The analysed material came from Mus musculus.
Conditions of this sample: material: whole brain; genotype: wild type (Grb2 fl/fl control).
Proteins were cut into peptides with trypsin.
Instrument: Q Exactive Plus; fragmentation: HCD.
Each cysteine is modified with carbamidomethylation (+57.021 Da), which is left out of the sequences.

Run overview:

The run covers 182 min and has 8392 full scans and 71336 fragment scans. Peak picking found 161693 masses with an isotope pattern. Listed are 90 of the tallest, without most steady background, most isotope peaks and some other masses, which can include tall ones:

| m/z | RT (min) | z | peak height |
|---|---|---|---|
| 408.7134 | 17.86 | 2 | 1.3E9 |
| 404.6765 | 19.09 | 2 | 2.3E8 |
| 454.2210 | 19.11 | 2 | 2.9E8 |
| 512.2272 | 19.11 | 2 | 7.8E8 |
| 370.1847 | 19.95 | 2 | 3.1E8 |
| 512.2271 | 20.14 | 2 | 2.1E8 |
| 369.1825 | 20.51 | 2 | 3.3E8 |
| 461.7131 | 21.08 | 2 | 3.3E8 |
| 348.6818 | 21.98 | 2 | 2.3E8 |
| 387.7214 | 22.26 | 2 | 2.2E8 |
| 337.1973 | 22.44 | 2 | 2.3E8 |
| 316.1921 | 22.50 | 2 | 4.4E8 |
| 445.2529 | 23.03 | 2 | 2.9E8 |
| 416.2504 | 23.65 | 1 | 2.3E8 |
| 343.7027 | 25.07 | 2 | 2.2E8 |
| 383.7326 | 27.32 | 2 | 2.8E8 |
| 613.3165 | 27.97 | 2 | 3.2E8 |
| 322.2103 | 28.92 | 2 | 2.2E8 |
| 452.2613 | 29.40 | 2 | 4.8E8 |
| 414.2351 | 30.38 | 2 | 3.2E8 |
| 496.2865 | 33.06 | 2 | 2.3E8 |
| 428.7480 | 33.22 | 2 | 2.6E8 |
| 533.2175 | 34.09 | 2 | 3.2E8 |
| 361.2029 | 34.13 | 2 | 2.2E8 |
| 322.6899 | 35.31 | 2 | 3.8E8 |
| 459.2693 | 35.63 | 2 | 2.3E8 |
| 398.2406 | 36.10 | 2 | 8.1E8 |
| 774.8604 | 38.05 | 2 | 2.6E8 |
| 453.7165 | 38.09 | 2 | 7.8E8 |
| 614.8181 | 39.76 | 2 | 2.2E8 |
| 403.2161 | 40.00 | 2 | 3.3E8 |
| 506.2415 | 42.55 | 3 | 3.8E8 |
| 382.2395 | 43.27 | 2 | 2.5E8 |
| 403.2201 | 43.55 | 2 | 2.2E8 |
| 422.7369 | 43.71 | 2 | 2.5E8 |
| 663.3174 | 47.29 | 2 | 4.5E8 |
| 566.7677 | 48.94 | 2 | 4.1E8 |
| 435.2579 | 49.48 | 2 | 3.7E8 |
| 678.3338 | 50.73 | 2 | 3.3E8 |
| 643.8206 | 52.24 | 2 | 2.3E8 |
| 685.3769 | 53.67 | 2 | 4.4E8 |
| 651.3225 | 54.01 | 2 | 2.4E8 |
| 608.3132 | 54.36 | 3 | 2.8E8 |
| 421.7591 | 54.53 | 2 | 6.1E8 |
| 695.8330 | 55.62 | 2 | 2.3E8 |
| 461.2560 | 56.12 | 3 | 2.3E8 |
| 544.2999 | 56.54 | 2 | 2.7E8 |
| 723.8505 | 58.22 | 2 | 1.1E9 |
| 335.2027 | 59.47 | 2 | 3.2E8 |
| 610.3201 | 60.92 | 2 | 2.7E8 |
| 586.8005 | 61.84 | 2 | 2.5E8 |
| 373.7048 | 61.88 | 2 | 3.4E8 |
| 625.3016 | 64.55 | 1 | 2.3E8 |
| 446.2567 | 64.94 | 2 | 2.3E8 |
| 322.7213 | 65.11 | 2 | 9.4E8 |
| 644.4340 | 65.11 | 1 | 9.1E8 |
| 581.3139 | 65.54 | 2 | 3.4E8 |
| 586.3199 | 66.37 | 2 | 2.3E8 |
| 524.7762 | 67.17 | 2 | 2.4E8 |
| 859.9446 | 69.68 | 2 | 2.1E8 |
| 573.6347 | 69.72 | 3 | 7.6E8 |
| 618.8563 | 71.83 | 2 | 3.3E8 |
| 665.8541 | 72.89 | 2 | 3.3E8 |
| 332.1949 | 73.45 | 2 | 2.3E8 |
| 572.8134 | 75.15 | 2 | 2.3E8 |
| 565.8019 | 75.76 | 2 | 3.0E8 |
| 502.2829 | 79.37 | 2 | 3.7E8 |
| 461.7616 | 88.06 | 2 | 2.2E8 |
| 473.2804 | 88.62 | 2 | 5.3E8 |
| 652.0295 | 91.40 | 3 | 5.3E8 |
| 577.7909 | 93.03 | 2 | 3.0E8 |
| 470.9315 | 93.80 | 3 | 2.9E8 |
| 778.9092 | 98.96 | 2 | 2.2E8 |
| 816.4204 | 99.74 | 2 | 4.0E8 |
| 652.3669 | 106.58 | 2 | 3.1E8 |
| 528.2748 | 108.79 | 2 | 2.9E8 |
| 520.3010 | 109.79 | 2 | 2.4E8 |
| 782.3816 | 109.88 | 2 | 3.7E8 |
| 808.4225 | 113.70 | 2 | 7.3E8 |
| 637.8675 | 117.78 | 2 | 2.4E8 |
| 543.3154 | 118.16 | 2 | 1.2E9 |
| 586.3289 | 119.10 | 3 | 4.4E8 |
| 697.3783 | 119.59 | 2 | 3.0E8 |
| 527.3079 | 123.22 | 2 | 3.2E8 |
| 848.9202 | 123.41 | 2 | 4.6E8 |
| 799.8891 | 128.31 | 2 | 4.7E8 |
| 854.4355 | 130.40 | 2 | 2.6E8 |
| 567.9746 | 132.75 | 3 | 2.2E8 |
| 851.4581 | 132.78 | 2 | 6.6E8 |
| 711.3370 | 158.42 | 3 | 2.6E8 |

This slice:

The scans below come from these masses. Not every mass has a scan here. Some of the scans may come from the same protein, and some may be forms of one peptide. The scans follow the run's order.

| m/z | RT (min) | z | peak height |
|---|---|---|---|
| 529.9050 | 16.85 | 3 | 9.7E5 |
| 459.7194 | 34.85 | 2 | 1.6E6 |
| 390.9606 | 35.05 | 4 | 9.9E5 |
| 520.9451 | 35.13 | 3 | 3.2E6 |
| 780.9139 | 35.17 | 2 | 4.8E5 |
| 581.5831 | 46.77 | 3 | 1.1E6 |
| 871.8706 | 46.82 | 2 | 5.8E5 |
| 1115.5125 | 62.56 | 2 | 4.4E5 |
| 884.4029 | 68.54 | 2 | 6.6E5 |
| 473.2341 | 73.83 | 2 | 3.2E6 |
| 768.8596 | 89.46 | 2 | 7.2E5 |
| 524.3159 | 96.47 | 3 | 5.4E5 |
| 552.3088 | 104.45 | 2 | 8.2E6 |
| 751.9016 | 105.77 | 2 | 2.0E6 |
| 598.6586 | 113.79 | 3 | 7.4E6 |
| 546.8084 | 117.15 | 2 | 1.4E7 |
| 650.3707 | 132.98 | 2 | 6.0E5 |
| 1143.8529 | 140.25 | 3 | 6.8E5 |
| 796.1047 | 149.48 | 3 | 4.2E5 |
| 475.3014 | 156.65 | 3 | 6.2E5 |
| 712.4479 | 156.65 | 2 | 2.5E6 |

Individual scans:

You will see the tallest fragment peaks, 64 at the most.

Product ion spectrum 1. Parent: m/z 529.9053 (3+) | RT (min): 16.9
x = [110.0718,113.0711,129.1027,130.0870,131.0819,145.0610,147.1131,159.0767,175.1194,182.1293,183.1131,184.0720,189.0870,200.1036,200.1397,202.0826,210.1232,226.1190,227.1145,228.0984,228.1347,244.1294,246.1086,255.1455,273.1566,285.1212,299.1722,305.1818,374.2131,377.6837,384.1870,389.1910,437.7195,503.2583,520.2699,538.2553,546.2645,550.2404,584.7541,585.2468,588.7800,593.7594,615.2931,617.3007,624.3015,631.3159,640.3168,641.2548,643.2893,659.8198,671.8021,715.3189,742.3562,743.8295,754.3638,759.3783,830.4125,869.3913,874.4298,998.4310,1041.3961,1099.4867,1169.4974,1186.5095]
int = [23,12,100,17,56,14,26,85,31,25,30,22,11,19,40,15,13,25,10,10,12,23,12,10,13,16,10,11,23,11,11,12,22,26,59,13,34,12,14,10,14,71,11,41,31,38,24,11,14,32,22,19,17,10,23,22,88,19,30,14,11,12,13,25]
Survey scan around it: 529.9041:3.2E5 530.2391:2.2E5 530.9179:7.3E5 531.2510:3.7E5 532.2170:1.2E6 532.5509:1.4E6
Leading candidate: TGSGVSTEDHAGNNNK, probability 99%
Identified fragments:
mz,ion
147.1131,y1 +K
131.0819,y2++ +N
546.2645,y5 +GNN
617.3007,y6 +A
754.3638,y7 +H
377.6837,y7++
869.3913,y8 +D
998.4310,y9 +E
1186.5095,y11 +ST
593.7594,y11++
643.2893,y12++ +V
671.8021,y13++ +G
715.3189,y14++ +S
743.8295,y15++ +G
159.0767,b2 +TG
246.1086,b3 +S
550.2404,b12++
129.1027,y1-H2O
130.0870,y1-NH3
244.1294,y2-NH3
584.7541,y11-H2O++
585.2468,y11-NH3++
228.0984,b3-H2O
285.1212,b4-H2O
384.1870,b5-H2O
145.0610,int. GS
184.0720,int. GSG-H2O
189.0870,int. ST
202.0826,int. GSG
110.0718,Imm-H

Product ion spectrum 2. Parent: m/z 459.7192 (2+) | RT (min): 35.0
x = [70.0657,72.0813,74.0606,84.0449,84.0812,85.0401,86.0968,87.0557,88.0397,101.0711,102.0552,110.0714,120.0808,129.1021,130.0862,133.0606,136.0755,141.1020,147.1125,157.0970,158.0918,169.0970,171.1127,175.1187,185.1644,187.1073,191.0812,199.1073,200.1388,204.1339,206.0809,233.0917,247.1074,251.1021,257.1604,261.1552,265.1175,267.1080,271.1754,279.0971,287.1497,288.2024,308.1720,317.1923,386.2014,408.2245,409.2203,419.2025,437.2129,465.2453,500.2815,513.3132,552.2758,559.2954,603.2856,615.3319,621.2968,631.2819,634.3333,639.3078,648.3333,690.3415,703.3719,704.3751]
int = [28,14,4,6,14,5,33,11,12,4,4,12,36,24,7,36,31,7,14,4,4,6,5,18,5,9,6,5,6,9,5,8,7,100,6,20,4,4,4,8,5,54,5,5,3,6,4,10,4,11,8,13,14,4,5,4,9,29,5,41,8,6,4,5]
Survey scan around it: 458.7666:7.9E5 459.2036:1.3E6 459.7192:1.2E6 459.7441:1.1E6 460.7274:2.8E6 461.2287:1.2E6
Leading candidate: GIHETTFN, probability 95%
Identified fragments:
mz,ion
133.0606,y1 +N
171.1127,b2 +GI
308.1720,b3 +H
437.2129,b4 +E
639.3078,b6 +TT
419.2025,b4-H2O
621.2968,b6-H2O
409.2203,a4
74.0606,Imm-T
84.0449,Imm-E-H2O
86.0968,Imm-L/I
87.0557,Imm-N
102.0552,Imm-E
110.0714,Imm-H
120.0808,Imm-F

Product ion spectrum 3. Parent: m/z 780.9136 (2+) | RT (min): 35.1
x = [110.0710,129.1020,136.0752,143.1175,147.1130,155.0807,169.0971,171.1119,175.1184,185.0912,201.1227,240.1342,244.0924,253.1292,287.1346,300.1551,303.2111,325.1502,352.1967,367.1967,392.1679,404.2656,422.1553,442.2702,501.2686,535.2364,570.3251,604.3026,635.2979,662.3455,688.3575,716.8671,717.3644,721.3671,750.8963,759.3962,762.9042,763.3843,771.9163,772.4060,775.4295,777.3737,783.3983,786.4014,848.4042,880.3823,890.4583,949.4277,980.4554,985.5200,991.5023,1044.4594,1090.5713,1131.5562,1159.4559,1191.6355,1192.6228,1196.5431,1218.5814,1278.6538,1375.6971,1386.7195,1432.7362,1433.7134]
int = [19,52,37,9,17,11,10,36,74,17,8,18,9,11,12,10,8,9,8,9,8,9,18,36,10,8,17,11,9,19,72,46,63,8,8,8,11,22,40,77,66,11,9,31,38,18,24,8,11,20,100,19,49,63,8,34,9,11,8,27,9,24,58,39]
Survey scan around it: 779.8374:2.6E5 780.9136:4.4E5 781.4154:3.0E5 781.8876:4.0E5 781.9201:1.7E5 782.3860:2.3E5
Leading candidate: KGPSTVTDLEETKR, probability 99%
Identified fragments:
mz,ion
175.1184,y1 +R
303.2111,y2 +K
404.2656,y3 +T
662.3455,y5 +EE
775.4295,y6 +L
890.4583,y7 +D
991.5023,y8 +T
1090.5713,y9 +V
1191.6355,y10 +T
1278.6538,y11 +S
1375.6971,y12 +P
688.3575,y12++
1432.7362,y13 +G
716.8671,y13++
570.3251,b6
786.4014,b8 +TD
1386.7195,b13
169.0971,b2-NH3
352.1967,b4-H2O
771.9163,p-H2O++
772.4060,p-NH3++
155.0807,int. GP
185.0912,int. PS
201.1227,int. TV
717.3644,y13++ iso1

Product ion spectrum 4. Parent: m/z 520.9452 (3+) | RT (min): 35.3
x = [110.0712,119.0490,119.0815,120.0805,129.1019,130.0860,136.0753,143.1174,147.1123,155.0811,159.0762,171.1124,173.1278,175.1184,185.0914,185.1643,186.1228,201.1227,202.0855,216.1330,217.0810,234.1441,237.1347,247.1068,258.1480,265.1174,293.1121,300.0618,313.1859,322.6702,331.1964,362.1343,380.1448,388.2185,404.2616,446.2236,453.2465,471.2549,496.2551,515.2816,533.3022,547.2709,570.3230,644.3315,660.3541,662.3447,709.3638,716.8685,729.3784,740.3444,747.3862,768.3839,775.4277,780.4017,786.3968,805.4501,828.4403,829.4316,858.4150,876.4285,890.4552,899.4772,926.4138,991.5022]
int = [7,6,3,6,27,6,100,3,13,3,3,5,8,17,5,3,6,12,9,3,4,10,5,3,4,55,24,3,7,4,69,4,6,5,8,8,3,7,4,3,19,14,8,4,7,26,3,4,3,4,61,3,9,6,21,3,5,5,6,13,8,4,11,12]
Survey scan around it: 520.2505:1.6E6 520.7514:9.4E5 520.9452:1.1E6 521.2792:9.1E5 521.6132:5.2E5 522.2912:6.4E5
Same neutral mass as scan 3, in a different charge state and at about the same time. The peaks in common include scan 3's b8, y1, y3, y5, y6, y7, y8 and y13++.
Leading candidate: KGPSTVTDLEETKR, probability 99%
Identified fragments:
mz,ion
175.1184,y1 +R
404.2616,y3 +TK
533.3022,y4 +E
662.3447,y5 +E
775.4277,y6 +L
388.2185,y6++
890.4552,y7 +D
991.5022,y8 +T
496.2551,y8++
716.8685,y13++
186.1228,b2 +KG
471.2549,b5 +PST
570.3230,b6 +V
786.3968,b8 +TD
899.4772,b9 +L
258.1480,y4-H2O++
644.3315,y5-H2O
322.6702,y5-H2O++
453.2465,b5-H2O
768.3839,b8-H2O
Probable co-eluting peptide: YESLTDPSK/2 at m/z 520.25, with y1 147.1123, y2 234.1441, b2 293.1121, y3 331.1964, b3 380.1448, y4 446.2236, y5 547.2709, y6 660.3541, y7 747.3862, y8 876.4285

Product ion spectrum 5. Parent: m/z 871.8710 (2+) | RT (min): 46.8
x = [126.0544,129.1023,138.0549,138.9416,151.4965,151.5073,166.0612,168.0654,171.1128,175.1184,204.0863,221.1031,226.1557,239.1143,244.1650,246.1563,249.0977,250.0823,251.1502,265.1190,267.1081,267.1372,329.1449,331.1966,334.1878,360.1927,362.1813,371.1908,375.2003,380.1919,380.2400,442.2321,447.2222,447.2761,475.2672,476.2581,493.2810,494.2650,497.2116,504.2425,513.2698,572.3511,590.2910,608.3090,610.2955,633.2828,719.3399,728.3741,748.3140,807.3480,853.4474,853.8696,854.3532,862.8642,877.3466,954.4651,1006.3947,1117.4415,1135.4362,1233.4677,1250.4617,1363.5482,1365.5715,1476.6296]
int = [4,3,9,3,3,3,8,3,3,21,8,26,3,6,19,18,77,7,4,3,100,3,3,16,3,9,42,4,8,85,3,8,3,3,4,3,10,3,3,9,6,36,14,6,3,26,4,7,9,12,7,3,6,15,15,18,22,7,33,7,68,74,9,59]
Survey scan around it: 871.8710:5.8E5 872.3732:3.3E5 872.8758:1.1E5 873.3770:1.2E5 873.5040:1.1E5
Leading candidate: EHLLDEEEDEEEAR, probability 99%
Identified fragments:
mz,ion
175.1184,y1 +R
246.1563,y2 +A
375.2003,y3 +E
504.2425,y4 +E
633.2828,y5 +E
748.3140,y6 +D
877.3466,y7 +E
1006.3947,y8 +E
1135.4362,y9 +E
1250.4617,y10 +D
1363.5482,y11 +L
1476.6296,y12 +L
807.3480,y13++ +H
267.1081,b2 +EH
380.1919,b3 +L
493.2810,b4 +L
608.3090,b5 +D
249.0977,b2-H2O
362.1813,b3-H2O
475.2672,b4-H2O
590.2910,b5-H2O
719.3399,b6-H2O
239.1143,a2
862.8642,p-H2O++
251.1502,int. HL

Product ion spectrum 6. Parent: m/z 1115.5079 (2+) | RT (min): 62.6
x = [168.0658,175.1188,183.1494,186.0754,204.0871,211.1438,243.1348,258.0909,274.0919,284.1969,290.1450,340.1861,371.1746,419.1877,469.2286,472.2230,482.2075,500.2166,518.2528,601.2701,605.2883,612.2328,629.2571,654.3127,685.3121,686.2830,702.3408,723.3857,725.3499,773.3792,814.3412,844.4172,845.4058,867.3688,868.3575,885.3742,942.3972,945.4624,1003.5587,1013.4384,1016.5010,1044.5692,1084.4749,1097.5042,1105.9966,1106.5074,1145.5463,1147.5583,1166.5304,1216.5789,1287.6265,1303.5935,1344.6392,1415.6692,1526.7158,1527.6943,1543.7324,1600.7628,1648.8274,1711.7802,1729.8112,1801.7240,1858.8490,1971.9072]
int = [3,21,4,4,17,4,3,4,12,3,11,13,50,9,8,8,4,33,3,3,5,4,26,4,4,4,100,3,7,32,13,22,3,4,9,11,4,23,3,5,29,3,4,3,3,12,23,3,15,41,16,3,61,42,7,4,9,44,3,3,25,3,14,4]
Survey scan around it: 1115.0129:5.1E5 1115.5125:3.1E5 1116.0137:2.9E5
Leading candidate: CPLEEGQAGAAEATAAPSVEDR isolated at M+1, probability 99%
Identified fragments:
mz,ion
175.1188,y1 +R
290.1450,y2 +D
419.1877,y3 +E
518.2528,y4 +V
605.2883,y5 +S
702.3408,y6 +P
773.3792,y7 +A
844.4172,y8 +A
945.4624,y9 +T
1016.5010,y10 +A
1145.5463,y11 +E
1216.5789,y12 +A
1287.6265,y13 +A
1344.6392,y14 +G
1415.6692,y15 +A
1543.7324,y16 +Q
1600.7628,y17 +G
1729.8112,y18 +E
1858.8490,y19 +E
1971.9072,y20 +L
258.0909,b2 +CP
371.1746,b3 +L
500.2166,b4 +E
629.2571,b5 +E
686.2830,b6 +G
814.3412,b7 +Q
885.3742,b8 +A
942.3972,b9 +G
1013.4384,b10 +A
1084.4749,b11 +A
685.3121,y6-NH3
1526.7158,y16-NH3
482.2075,b4-H2O
867.3688,b8-H2O
868.3575,b8-NH3
472.2230,a4
1105.9966,p-H2O++
1106.5074,p-NH3++
183.1494,int. PL-CO
211.1438,int. PL
243.1348,int. LE
340.1861,int. PLE
469.2286,int. PLEE
654.3127,int. PLEEGQ

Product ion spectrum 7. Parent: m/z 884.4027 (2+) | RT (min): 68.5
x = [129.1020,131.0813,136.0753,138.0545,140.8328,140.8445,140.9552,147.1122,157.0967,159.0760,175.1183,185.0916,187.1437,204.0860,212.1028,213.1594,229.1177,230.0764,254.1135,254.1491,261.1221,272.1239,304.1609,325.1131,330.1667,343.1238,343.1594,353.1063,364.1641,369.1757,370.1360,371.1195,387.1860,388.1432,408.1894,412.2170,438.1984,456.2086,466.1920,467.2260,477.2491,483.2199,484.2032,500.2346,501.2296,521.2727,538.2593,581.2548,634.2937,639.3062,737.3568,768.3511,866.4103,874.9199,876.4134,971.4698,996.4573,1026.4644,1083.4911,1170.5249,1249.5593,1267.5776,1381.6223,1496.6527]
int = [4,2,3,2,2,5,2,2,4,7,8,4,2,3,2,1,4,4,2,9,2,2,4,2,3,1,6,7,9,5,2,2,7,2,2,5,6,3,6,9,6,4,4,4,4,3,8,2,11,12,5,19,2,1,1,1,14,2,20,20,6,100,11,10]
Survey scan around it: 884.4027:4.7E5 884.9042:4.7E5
Leading candidate: GTLDNPSSLDETAYER, probability 99%
Identified fragments:
mz,ion
175.1183,y1 +R
304.1609,y2 +E
467.2260,y3 +Y
538.2593,y4 +A
639.3062,y5 +T
768.3511,y6 +E
996.4573,y8 +LD
1083.4911,y9 +S
1170.5249,y10 +S
1267.5776,y11 +P
634.2937,y11++
1381.6223,y12 +N
1496.6527,y13 +D
159.0760,b2 +GT
387.1860,b4 +LD
501.2296,b5 +N
1249.5593,y11-H2O
254.1491,b3-H2O
369.1757,b4-H2O
483.2199,b5-H2O
484.2032,b5-NH3
581.2548,b6-NH3
131.0813,a2
157.0967,int. PS-CO
185.0916,int. PS
212.1028,int. NP
229.1177,int. LD
230.0764,int. DN
254.1135,int. PSS-H2O
272.1239,int. PSS
330.1667,int. TLD
343.1594,int. LDN
500.2346,int. PSSLD
136.0753,Imm-Y

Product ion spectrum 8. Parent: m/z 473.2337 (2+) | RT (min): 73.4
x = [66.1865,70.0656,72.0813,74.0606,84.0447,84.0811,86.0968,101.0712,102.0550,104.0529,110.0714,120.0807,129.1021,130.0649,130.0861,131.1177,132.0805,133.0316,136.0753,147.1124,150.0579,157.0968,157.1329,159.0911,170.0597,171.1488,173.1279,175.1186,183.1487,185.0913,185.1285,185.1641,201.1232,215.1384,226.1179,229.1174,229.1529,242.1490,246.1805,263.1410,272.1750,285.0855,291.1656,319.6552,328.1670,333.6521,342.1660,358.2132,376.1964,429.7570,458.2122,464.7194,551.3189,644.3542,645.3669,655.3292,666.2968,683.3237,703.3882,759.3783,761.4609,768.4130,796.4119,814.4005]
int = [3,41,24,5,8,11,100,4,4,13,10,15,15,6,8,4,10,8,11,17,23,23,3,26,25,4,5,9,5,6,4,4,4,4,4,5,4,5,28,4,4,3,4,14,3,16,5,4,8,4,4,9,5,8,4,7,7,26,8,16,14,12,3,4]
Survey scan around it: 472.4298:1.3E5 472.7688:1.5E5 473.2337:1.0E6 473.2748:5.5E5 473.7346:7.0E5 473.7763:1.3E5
Leading candidate: WDRPQIM, probability 95%
Identified fragments:
mz,ion
150.0579,y1 +M
263.1410,y2 +I
644.3542,y5 +RPQ
759.3783,y6 +D
458.2122,b3 +WDR
683.3237,b5 +PQ
342.1660,b5++
796.4119,b6 +I
666.2968,b5-NH3
333.6521,b5-NH3++
655.3292,a5
768.4130,a6
464.7194,p-NH3++
226.1179,int. PQ
242.1490,int. QI
70.0656,Imm-P
84.0447,Imm-Q-NH3
86.0968,Imm-L/I
101.0712,Imm-Q
104.0529,Imm-M
159.0911,Imm-W

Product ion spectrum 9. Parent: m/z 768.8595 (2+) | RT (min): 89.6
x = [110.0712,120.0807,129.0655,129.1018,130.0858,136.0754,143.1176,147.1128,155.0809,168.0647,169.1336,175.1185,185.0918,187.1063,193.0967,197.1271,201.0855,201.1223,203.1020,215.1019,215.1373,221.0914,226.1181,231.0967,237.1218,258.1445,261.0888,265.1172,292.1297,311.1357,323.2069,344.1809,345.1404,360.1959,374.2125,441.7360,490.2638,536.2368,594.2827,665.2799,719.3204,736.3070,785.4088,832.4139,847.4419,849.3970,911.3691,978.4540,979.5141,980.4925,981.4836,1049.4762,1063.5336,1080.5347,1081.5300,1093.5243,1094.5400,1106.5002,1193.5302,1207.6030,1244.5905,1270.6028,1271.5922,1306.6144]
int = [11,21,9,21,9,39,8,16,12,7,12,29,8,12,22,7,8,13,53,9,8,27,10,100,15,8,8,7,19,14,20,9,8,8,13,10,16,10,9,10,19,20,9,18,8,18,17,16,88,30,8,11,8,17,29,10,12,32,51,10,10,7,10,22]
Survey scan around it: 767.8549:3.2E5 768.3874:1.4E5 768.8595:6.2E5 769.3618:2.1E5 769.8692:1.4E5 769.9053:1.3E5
Leading candidate: TEISGAEIAEEMEK, probability 99%
Identified fragments:
mz,ion
147.1128,y1 +K
536.2368,y4 +EME
665.2799,y5 +E
849.3970,y7 +IA
1049.4762,y9 +AE
1106.5002,y10 +G
1193.5302,y11 +S
1306.6144,y12 +I
231.0967,b2 +TE
344.1809,b3 +I
129.1018,y1-H2O
130.0858,y1-NH3
258.1445,y2-H2O
203.1020,a2
345.1404,int. SGAE

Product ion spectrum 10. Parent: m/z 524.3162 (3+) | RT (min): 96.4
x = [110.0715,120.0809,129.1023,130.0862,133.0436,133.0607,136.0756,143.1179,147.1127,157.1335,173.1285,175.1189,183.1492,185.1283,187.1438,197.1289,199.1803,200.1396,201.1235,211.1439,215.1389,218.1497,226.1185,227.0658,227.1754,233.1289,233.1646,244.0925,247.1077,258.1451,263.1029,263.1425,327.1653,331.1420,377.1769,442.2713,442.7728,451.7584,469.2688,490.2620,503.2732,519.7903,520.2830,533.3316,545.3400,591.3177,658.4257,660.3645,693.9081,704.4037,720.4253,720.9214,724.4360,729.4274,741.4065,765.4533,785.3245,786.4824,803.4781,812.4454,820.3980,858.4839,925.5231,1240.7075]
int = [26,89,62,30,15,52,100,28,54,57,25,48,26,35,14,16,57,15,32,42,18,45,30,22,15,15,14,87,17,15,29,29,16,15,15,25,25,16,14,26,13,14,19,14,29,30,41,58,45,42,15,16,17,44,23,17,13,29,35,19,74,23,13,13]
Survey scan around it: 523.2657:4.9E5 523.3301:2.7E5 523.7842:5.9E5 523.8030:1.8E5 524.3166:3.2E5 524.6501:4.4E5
Leading candidate: IATARPPAFITTIAK, probability 99%
Identified fragments:
mz,ion
147.1127,y1 +K
218.1497,y2 +A
533.3316,y5 +TTI
693.9081,y13++
729.4274,y14++ +A
185.1283,b2 +IA
925.5231,b9
1240.7075,b12 +ITT
129.1023,y1-H2O
130.0862,y1-NH3
200.1396,y2-H2O
201.1235,y2-NH3
720.4253,y14-H2O++
704.4037,b14-NH3++
157.1335,a2
120.0809,Imm-F
720.9214,y14-H2O++ iso1

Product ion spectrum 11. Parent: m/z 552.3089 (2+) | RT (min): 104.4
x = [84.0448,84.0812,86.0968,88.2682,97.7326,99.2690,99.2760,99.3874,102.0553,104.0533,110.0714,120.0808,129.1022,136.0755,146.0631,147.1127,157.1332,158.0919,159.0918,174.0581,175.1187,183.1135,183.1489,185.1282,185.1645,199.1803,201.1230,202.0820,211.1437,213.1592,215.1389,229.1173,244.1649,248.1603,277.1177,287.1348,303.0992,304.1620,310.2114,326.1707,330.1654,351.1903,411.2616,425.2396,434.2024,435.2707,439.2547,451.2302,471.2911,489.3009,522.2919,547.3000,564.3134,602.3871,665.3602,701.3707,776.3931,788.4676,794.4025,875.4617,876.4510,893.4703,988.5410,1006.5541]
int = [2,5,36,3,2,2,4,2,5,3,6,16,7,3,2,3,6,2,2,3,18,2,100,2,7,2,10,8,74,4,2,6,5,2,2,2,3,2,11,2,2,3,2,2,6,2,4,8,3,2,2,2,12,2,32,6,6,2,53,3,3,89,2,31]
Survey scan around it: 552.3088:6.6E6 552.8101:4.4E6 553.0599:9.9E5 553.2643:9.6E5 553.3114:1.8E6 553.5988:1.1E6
Leading candidate: PLVETIFER, probability 90%; or IPLSEEFLR, probability 5%
The evidence is split between these peptides.
Identified fragments (best match):
mz,ion
175.1187,y1 +R
304.1620,y2 +E
451.2302,y3 +F
564.3134,y4 +I
665.3602,y5 +T
794.4025,y6 +E
893.4703,y7 +V
1006.5541,y8 +L
211.1437,b2 +PL
310.2114,b3 +V
439.2547,b4 +E
158.0919,y1-NH3
287.1348,y2-NH3
434.2024,y3-NH3
776.3931,y6-H2O
875.4617,y7-H2O
876.4510,y7-NH3
988.5410,y8-H2O
522.2919,b5-H2O
183.1489,a2
411.2616,a4
185.1645,int. LV-CO
201.1230,int. VE-CO
213.1592,int. LV
215.1389,int. TI
229.1173,int. VE
277.1177,int. FE
330.1654,int. VET
84.0448,Imm-E-H2O
86.0968,Imm-L/I
102.0553,Imm-E
120.0808,Imm-F

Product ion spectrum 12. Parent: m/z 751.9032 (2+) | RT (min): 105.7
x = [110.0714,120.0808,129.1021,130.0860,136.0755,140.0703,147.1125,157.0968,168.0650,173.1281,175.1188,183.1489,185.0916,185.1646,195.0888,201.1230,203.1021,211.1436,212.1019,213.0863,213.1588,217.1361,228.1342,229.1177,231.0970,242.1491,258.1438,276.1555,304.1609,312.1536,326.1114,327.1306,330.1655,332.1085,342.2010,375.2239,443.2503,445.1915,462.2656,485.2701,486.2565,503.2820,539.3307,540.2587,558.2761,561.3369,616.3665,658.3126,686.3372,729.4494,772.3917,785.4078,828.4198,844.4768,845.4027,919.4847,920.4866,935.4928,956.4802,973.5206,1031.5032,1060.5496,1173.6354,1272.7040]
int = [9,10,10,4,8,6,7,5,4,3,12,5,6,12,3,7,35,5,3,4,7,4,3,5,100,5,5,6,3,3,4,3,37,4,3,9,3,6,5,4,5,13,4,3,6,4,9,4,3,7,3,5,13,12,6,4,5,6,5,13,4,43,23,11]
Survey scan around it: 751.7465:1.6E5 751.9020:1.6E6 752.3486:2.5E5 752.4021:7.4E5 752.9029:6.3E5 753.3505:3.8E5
Leading candidate: TEVLSEDLLQVEK, probability 99%
Identified fragments:
mz,ion
147.1125,y1 +K
276.1555,y2 +E
375.2239,y3 +V
503.2820,y4 +Q
616.3665,y5 +L
729.4494,y6 +L
844.4768,y7 +D
973.5206,y8 +E
1060.5496,y9 +S
1173.6354,y10 +L
1272.7040,y11 +V
231.0970,b2 +TE
330.1655,b3 +V
443.2503,b4 +L
129.1021,y1-H2O
130.0860,y1-NH3
258.1438,y2-H2O
485.2701,y4-H2O
486.2565,y4-NH3
213.0863,b2-H2O
312.1536,b3-H2O
203.1021,a2
173.1281,int. LS-CO
185.1646,int. VL-CO
201.1230,int. LS
213.1588,int. VL
228.1342,int. QV
229.1177,int. EV
242.1491,int. LQ
332.1085,int. SED
342.2010,int. EVL
445.1915,int. LSED

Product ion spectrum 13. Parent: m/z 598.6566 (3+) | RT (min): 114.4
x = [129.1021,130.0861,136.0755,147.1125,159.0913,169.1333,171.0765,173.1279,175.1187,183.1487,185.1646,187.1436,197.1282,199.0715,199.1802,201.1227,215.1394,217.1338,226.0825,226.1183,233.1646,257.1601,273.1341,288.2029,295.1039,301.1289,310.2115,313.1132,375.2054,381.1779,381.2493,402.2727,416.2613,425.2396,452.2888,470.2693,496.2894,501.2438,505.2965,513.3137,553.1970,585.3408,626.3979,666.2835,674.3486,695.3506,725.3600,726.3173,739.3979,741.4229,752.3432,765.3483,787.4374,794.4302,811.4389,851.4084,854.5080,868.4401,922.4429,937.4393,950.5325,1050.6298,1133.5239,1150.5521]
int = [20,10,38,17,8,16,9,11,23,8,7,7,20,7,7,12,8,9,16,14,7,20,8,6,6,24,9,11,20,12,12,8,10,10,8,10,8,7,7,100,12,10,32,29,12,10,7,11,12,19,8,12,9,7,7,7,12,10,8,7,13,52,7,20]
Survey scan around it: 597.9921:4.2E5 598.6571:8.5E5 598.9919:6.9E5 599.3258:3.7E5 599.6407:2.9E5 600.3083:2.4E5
Leading candidate: ENSLYHPVLDIPQIR, probability 99%
Identified fragments:
mz,ion
175.1187,y1 +R
288.2029,y2 +I
416.2613,y3 +Q
513.3137,y4 +P
257.1601,y4++
626.3979,y5 +I
741.4229,y6 +D
854.5080,y7 +L
1050.6298,y9 +PV
496.2894,y4-NH3
585.3408,y10-H2O++
226.0825,b2-H2O
313.1132,b3-H2O
726.3173,b6-H2O
922.4429,b8-H2O
1150.5521,b10-H2O
169.1333,int. PV-CO
173.1279,int. SL-CO
197.1282,int. PV
201.1227,int. SL
226.1183,int. PQ
273.1341,int. YH-CO
301.1289,int. YH
310.2115,int. PVL
425.2396,int. PVLD
452.2888,int. IPQI
501.2438,int. SLYH
136.0755,Imm-Y

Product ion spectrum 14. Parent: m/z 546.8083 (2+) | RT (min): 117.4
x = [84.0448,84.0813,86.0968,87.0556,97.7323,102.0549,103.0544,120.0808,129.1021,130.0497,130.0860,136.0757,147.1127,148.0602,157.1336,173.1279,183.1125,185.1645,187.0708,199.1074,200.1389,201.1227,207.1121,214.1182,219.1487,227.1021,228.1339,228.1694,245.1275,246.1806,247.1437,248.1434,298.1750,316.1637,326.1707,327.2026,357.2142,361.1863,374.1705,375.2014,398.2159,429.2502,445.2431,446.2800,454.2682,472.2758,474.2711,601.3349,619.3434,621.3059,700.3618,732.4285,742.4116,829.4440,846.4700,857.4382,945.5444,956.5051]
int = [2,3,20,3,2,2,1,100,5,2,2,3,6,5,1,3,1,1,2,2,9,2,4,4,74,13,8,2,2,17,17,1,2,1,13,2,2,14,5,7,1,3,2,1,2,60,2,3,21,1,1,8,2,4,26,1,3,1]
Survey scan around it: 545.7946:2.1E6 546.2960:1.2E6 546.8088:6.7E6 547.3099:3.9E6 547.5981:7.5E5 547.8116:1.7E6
Leading candidate: FVNLFPEVK, probability 99%
Identified fragments:
mz,ion
147.1127,y1 +K
246.1806,y2 +V
472.2758,y4 +PE
619.3434,y5 +F
732.4285,y6 +L
846.4700,y7 +N
945.5444,y8 +V
247.1437,b2 +FV
361.1863,b3 +N
474.2711,b4 +L
129.1021,y1-H2O
130.0860,y1-NH3
228.1694,y2-H2O
357.2142,y3-H2O
454.2682,y4-H2O
601.3349,y5-H2O
829.4440,y7-NH3
219.1487,a2
199.1074,int. PE-CO
200.1389,int. NL-CO
214.1182,int. VN
227.1021,int. PE
228.1339,int. NL
245.1275,int. FP
326.1707,int. PEV
327.2026,int. VNL
374.1705,int. FPE
375.2014,int. NLF
84.0448,Imm-E-H2O
84.0813,Imm-K-NH3
86.0968,Imm-L/I
87.0556,Imm-N
102.0549,Imm-E
120.0808,Imm-F

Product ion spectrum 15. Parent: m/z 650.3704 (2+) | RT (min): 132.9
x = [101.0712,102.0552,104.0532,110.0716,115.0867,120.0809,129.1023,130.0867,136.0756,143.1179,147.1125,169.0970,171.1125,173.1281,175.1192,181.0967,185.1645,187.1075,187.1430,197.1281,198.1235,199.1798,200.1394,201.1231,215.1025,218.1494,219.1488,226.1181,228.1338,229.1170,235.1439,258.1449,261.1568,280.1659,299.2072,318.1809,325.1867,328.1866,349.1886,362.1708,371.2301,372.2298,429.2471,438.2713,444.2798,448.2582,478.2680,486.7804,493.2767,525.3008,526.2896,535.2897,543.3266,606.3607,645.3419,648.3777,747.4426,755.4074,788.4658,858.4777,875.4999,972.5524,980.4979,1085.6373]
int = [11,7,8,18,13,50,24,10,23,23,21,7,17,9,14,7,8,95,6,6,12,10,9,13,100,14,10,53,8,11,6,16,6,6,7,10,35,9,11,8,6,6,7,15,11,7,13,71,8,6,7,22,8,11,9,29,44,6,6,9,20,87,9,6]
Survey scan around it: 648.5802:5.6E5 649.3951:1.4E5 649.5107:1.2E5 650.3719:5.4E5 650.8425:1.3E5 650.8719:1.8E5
Leading candidate: DVLPQVLSVMAK, probability 99%
Identified fragments:
mz,ion
147.1125,y1 +K
218.1494,y2 +A
349.1886,y3 +M
448.2582,y4 +V
535.2897,y5 +S
648.3777,y6 +L
747.4426,y7 +V
875.4999,y8 +Q
972.5524,y9 +P
486.7804,y9++
1085.6373,y10 +L
543.3266,y10++
215.1025,b2 +DV
328.1866,b3 +L
129.1023,y1-H2O
130.0867,y1-NH3
200.1394,y2-H2O
201.1231,y2-NH3
858.4777,y8-NH3
429.2471,y8-H2O++
478.2680,y9-NH3++
187.1075,a2
198.1235,int. PQ-CO
226.1181,int. PQ
228.1338,int. QV
325.1867,int. PQV
438.2713,int. VLPQ
525.3008,int. PQVLS
101.0712,Imm-Q
104.0532,Imm-M

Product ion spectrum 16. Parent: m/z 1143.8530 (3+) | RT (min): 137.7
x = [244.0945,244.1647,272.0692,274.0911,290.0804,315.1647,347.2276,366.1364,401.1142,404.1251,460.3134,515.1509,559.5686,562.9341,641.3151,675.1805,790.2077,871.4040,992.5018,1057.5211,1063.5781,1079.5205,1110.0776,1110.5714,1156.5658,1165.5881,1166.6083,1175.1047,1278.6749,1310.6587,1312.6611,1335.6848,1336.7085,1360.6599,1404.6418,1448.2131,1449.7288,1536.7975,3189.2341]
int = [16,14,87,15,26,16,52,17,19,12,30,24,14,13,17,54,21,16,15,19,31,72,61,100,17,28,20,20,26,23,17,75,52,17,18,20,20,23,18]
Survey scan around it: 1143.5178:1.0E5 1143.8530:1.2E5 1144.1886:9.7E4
Leading candidate: no confident match

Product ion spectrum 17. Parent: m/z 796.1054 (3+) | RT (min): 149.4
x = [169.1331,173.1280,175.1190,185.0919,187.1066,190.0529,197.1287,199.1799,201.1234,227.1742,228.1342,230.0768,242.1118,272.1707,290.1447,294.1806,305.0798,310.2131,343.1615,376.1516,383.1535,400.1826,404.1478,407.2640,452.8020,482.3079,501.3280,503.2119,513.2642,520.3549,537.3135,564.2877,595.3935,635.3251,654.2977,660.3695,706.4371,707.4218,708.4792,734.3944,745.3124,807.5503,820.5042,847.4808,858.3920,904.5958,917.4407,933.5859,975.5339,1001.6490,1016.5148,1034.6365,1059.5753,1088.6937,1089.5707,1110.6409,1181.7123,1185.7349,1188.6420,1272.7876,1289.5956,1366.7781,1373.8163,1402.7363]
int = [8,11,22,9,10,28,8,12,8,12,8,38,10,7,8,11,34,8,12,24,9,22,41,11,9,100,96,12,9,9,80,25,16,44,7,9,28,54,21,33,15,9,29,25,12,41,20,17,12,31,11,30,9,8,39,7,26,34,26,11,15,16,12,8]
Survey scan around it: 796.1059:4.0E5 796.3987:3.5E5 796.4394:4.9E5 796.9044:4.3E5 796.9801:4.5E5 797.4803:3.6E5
Leading candidate: DNLGISADNLTSPSPPVLIPPLR, probability 99%
Identified fragments:
mz,ion
175.1190,y1 +R
482.3079,y4 +PPL
595.3935,y5 +I
708.4792,y6 +L
807.5503,y7 +V
904.5958,y8 +P
452.8020,y8++
1001.6490,y9 +P
501.3280,y9++
1185.7349,y11 +PS
1373.8163,y13 +TS
230.0768,b2 +DN
343.1615,b3 +L
400.1826,b4 +G
513.2642,b5 +I
383.1535,b4-NH3
294.1806,int. PPV
310.2131,int. PVL
407.2640,int. PPVL
Probable co-eluting peptide: LLGQFTLIGIPPAPR/2 at m/z 796.98, with b2 227.1742, y2 272.1707, y5 537.3135, b6 660.3695, y7 707.4218, y8 820.5042, y9 933.5859, y10 1034.6365, y13 1366.7781

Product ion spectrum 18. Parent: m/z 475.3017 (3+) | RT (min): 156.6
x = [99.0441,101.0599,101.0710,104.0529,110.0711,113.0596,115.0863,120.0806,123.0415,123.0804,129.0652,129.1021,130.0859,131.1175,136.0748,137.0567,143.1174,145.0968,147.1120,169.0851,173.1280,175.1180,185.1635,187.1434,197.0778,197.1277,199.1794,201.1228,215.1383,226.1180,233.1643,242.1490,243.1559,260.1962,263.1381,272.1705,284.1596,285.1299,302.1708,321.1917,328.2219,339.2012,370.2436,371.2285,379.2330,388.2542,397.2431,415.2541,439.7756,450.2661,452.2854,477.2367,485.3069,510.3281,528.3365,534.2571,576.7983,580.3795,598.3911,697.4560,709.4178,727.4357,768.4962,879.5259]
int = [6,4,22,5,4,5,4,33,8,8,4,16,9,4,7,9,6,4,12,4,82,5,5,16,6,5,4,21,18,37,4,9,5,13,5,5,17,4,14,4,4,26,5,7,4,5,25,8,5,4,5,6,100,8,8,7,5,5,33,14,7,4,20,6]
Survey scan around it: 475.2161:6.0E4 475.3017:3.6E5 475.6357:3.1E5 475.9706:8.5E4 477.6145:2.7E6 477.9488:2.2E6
Leading candidate: SLTLLQAVLPQIK, probability 99%
Identified fragments:
mz,ion
147.1120,y1 +K
260.1962,y2 +I
388.2542,y3 +Q
485.3069,y4 +P
243.1559,y4++
598.3911,y5 +L
697.4560,y6 +V
768.4962,y7 +A
201.1228,b2 +SL
302.1708,b3 +T
415.2541,b4 +L
528.3365,b5 +L
727.4357,b7 +QA
129.1021,y1-H2O
130.0859,y1-NH3
370.2436,y3-H2O
371.2285,y3-NH3
879.5259,y8-NH3
284.1596,b3-H2O
397.2431,b4-H2O
510.3281,b5-H2O
709.4178,b7-H2O
173.1280,a2
187.1434,int. LT-CO
197.1277,int. LT-H2O
215.1383,int. LT
226.1180,int. PQ
242.1490,int. LQ
328.2219,int. LTL
339.2012,int. LPQ
452.2854,int. LPQI
101.0710,Imm-Q

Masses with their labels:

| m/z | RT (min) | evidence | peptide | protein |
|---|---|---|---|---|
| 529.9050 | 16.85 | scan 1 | TGSGVSTEDHAGNNNK | Pnma8b |
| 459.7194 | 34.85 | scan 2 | GIHETTFN | Actg1 (or a close relative) |
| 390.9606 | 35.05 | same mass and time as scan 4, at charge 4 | KGPSTVTDLEETKR | Ap2a2 |
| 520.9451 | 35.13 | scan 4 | KGPSTVTDLEETKR | Ap2a2 |
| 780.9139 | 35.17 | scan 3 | KGPSTVTDLEETKR | Ap2a2 |
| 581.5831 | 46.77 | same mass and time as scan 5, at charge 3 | EHLLDEEEDEEEAR | Wdr7 |
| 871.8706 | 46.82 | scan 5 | EHLLDEEEDEEEAR | Wdr7 |
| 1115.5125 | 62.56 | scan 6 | CPLEEGQAGAAEATAAPSVEDR isolated at M+1 | Gpsm1 |
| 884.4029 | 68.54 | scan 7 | GTLDNPSSLDETAYER | Fxn |
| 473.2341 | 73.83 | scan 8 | WDRPQIM | Ncan |
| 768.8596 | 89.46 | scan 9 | TEISGAEIAEEMEK | Asap2 |
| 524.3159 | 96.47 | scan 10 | IATARPPAFITTIAK | Wdr7 |
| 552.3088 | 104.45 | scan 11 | PLVETIFER | - |
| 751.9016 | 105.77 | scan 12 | TEVLSEDLLQVEK | Arhgap44 |
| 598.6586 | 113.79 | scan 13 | ENSLYHPVLDIPQIR | Ralgapa1 |
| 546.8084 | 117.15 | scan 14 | FVNLFPEVK | Ap2a2 |
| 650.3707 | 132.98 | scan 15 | DVLPQVLSVMAK | Pnma8b |
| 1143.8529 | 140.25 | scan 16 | unassigned | - |
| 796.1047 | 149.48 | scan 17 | DNLGISADNLTSPSPPVLIPPLR | Ralgapa1 |
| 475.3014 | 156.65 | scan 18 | SLTLLQAVLPQIK | Arhgap44 |
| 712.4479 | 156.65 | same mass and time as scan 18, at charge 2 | SLTLLQAVLPQIK | Arhgap44 |

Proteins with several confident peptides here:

- Scans 1 and 15: 2 peptides of PNMA family member 8B (Pnma8b, G3X9N3). These scans cover residues 389-400 and 602-617 of its 661 residues.
- Scans 3, 4 and 14: 2 peptides of AP-2 complex subunit alpha-2 (Ap2a2, P17427). These scans cover residues 547-555 and 619-632 of its 938 residues.
- Scans 5 and 10: 2 peptides of WD repeat-containing protein 7 (Wdr7, Q920I9). These scans cover residues 756-769 and 1261-1275 of its 1489 residues.
- Scans 12 and 18: 2 peptides of Rho GTPase-activating protein 44 (Arhgap44, Q5SSM3). These scans cover residues 22-34 and 229-241 of its 814 residues.
- Scans 13 and 17: 2 peptides of Ral GTPase-activating protein subunit alpha-1 (Ralgapa1, Q6GYP7). These scans cover residues 259-273 and 1102-1124 of its 2035 residues.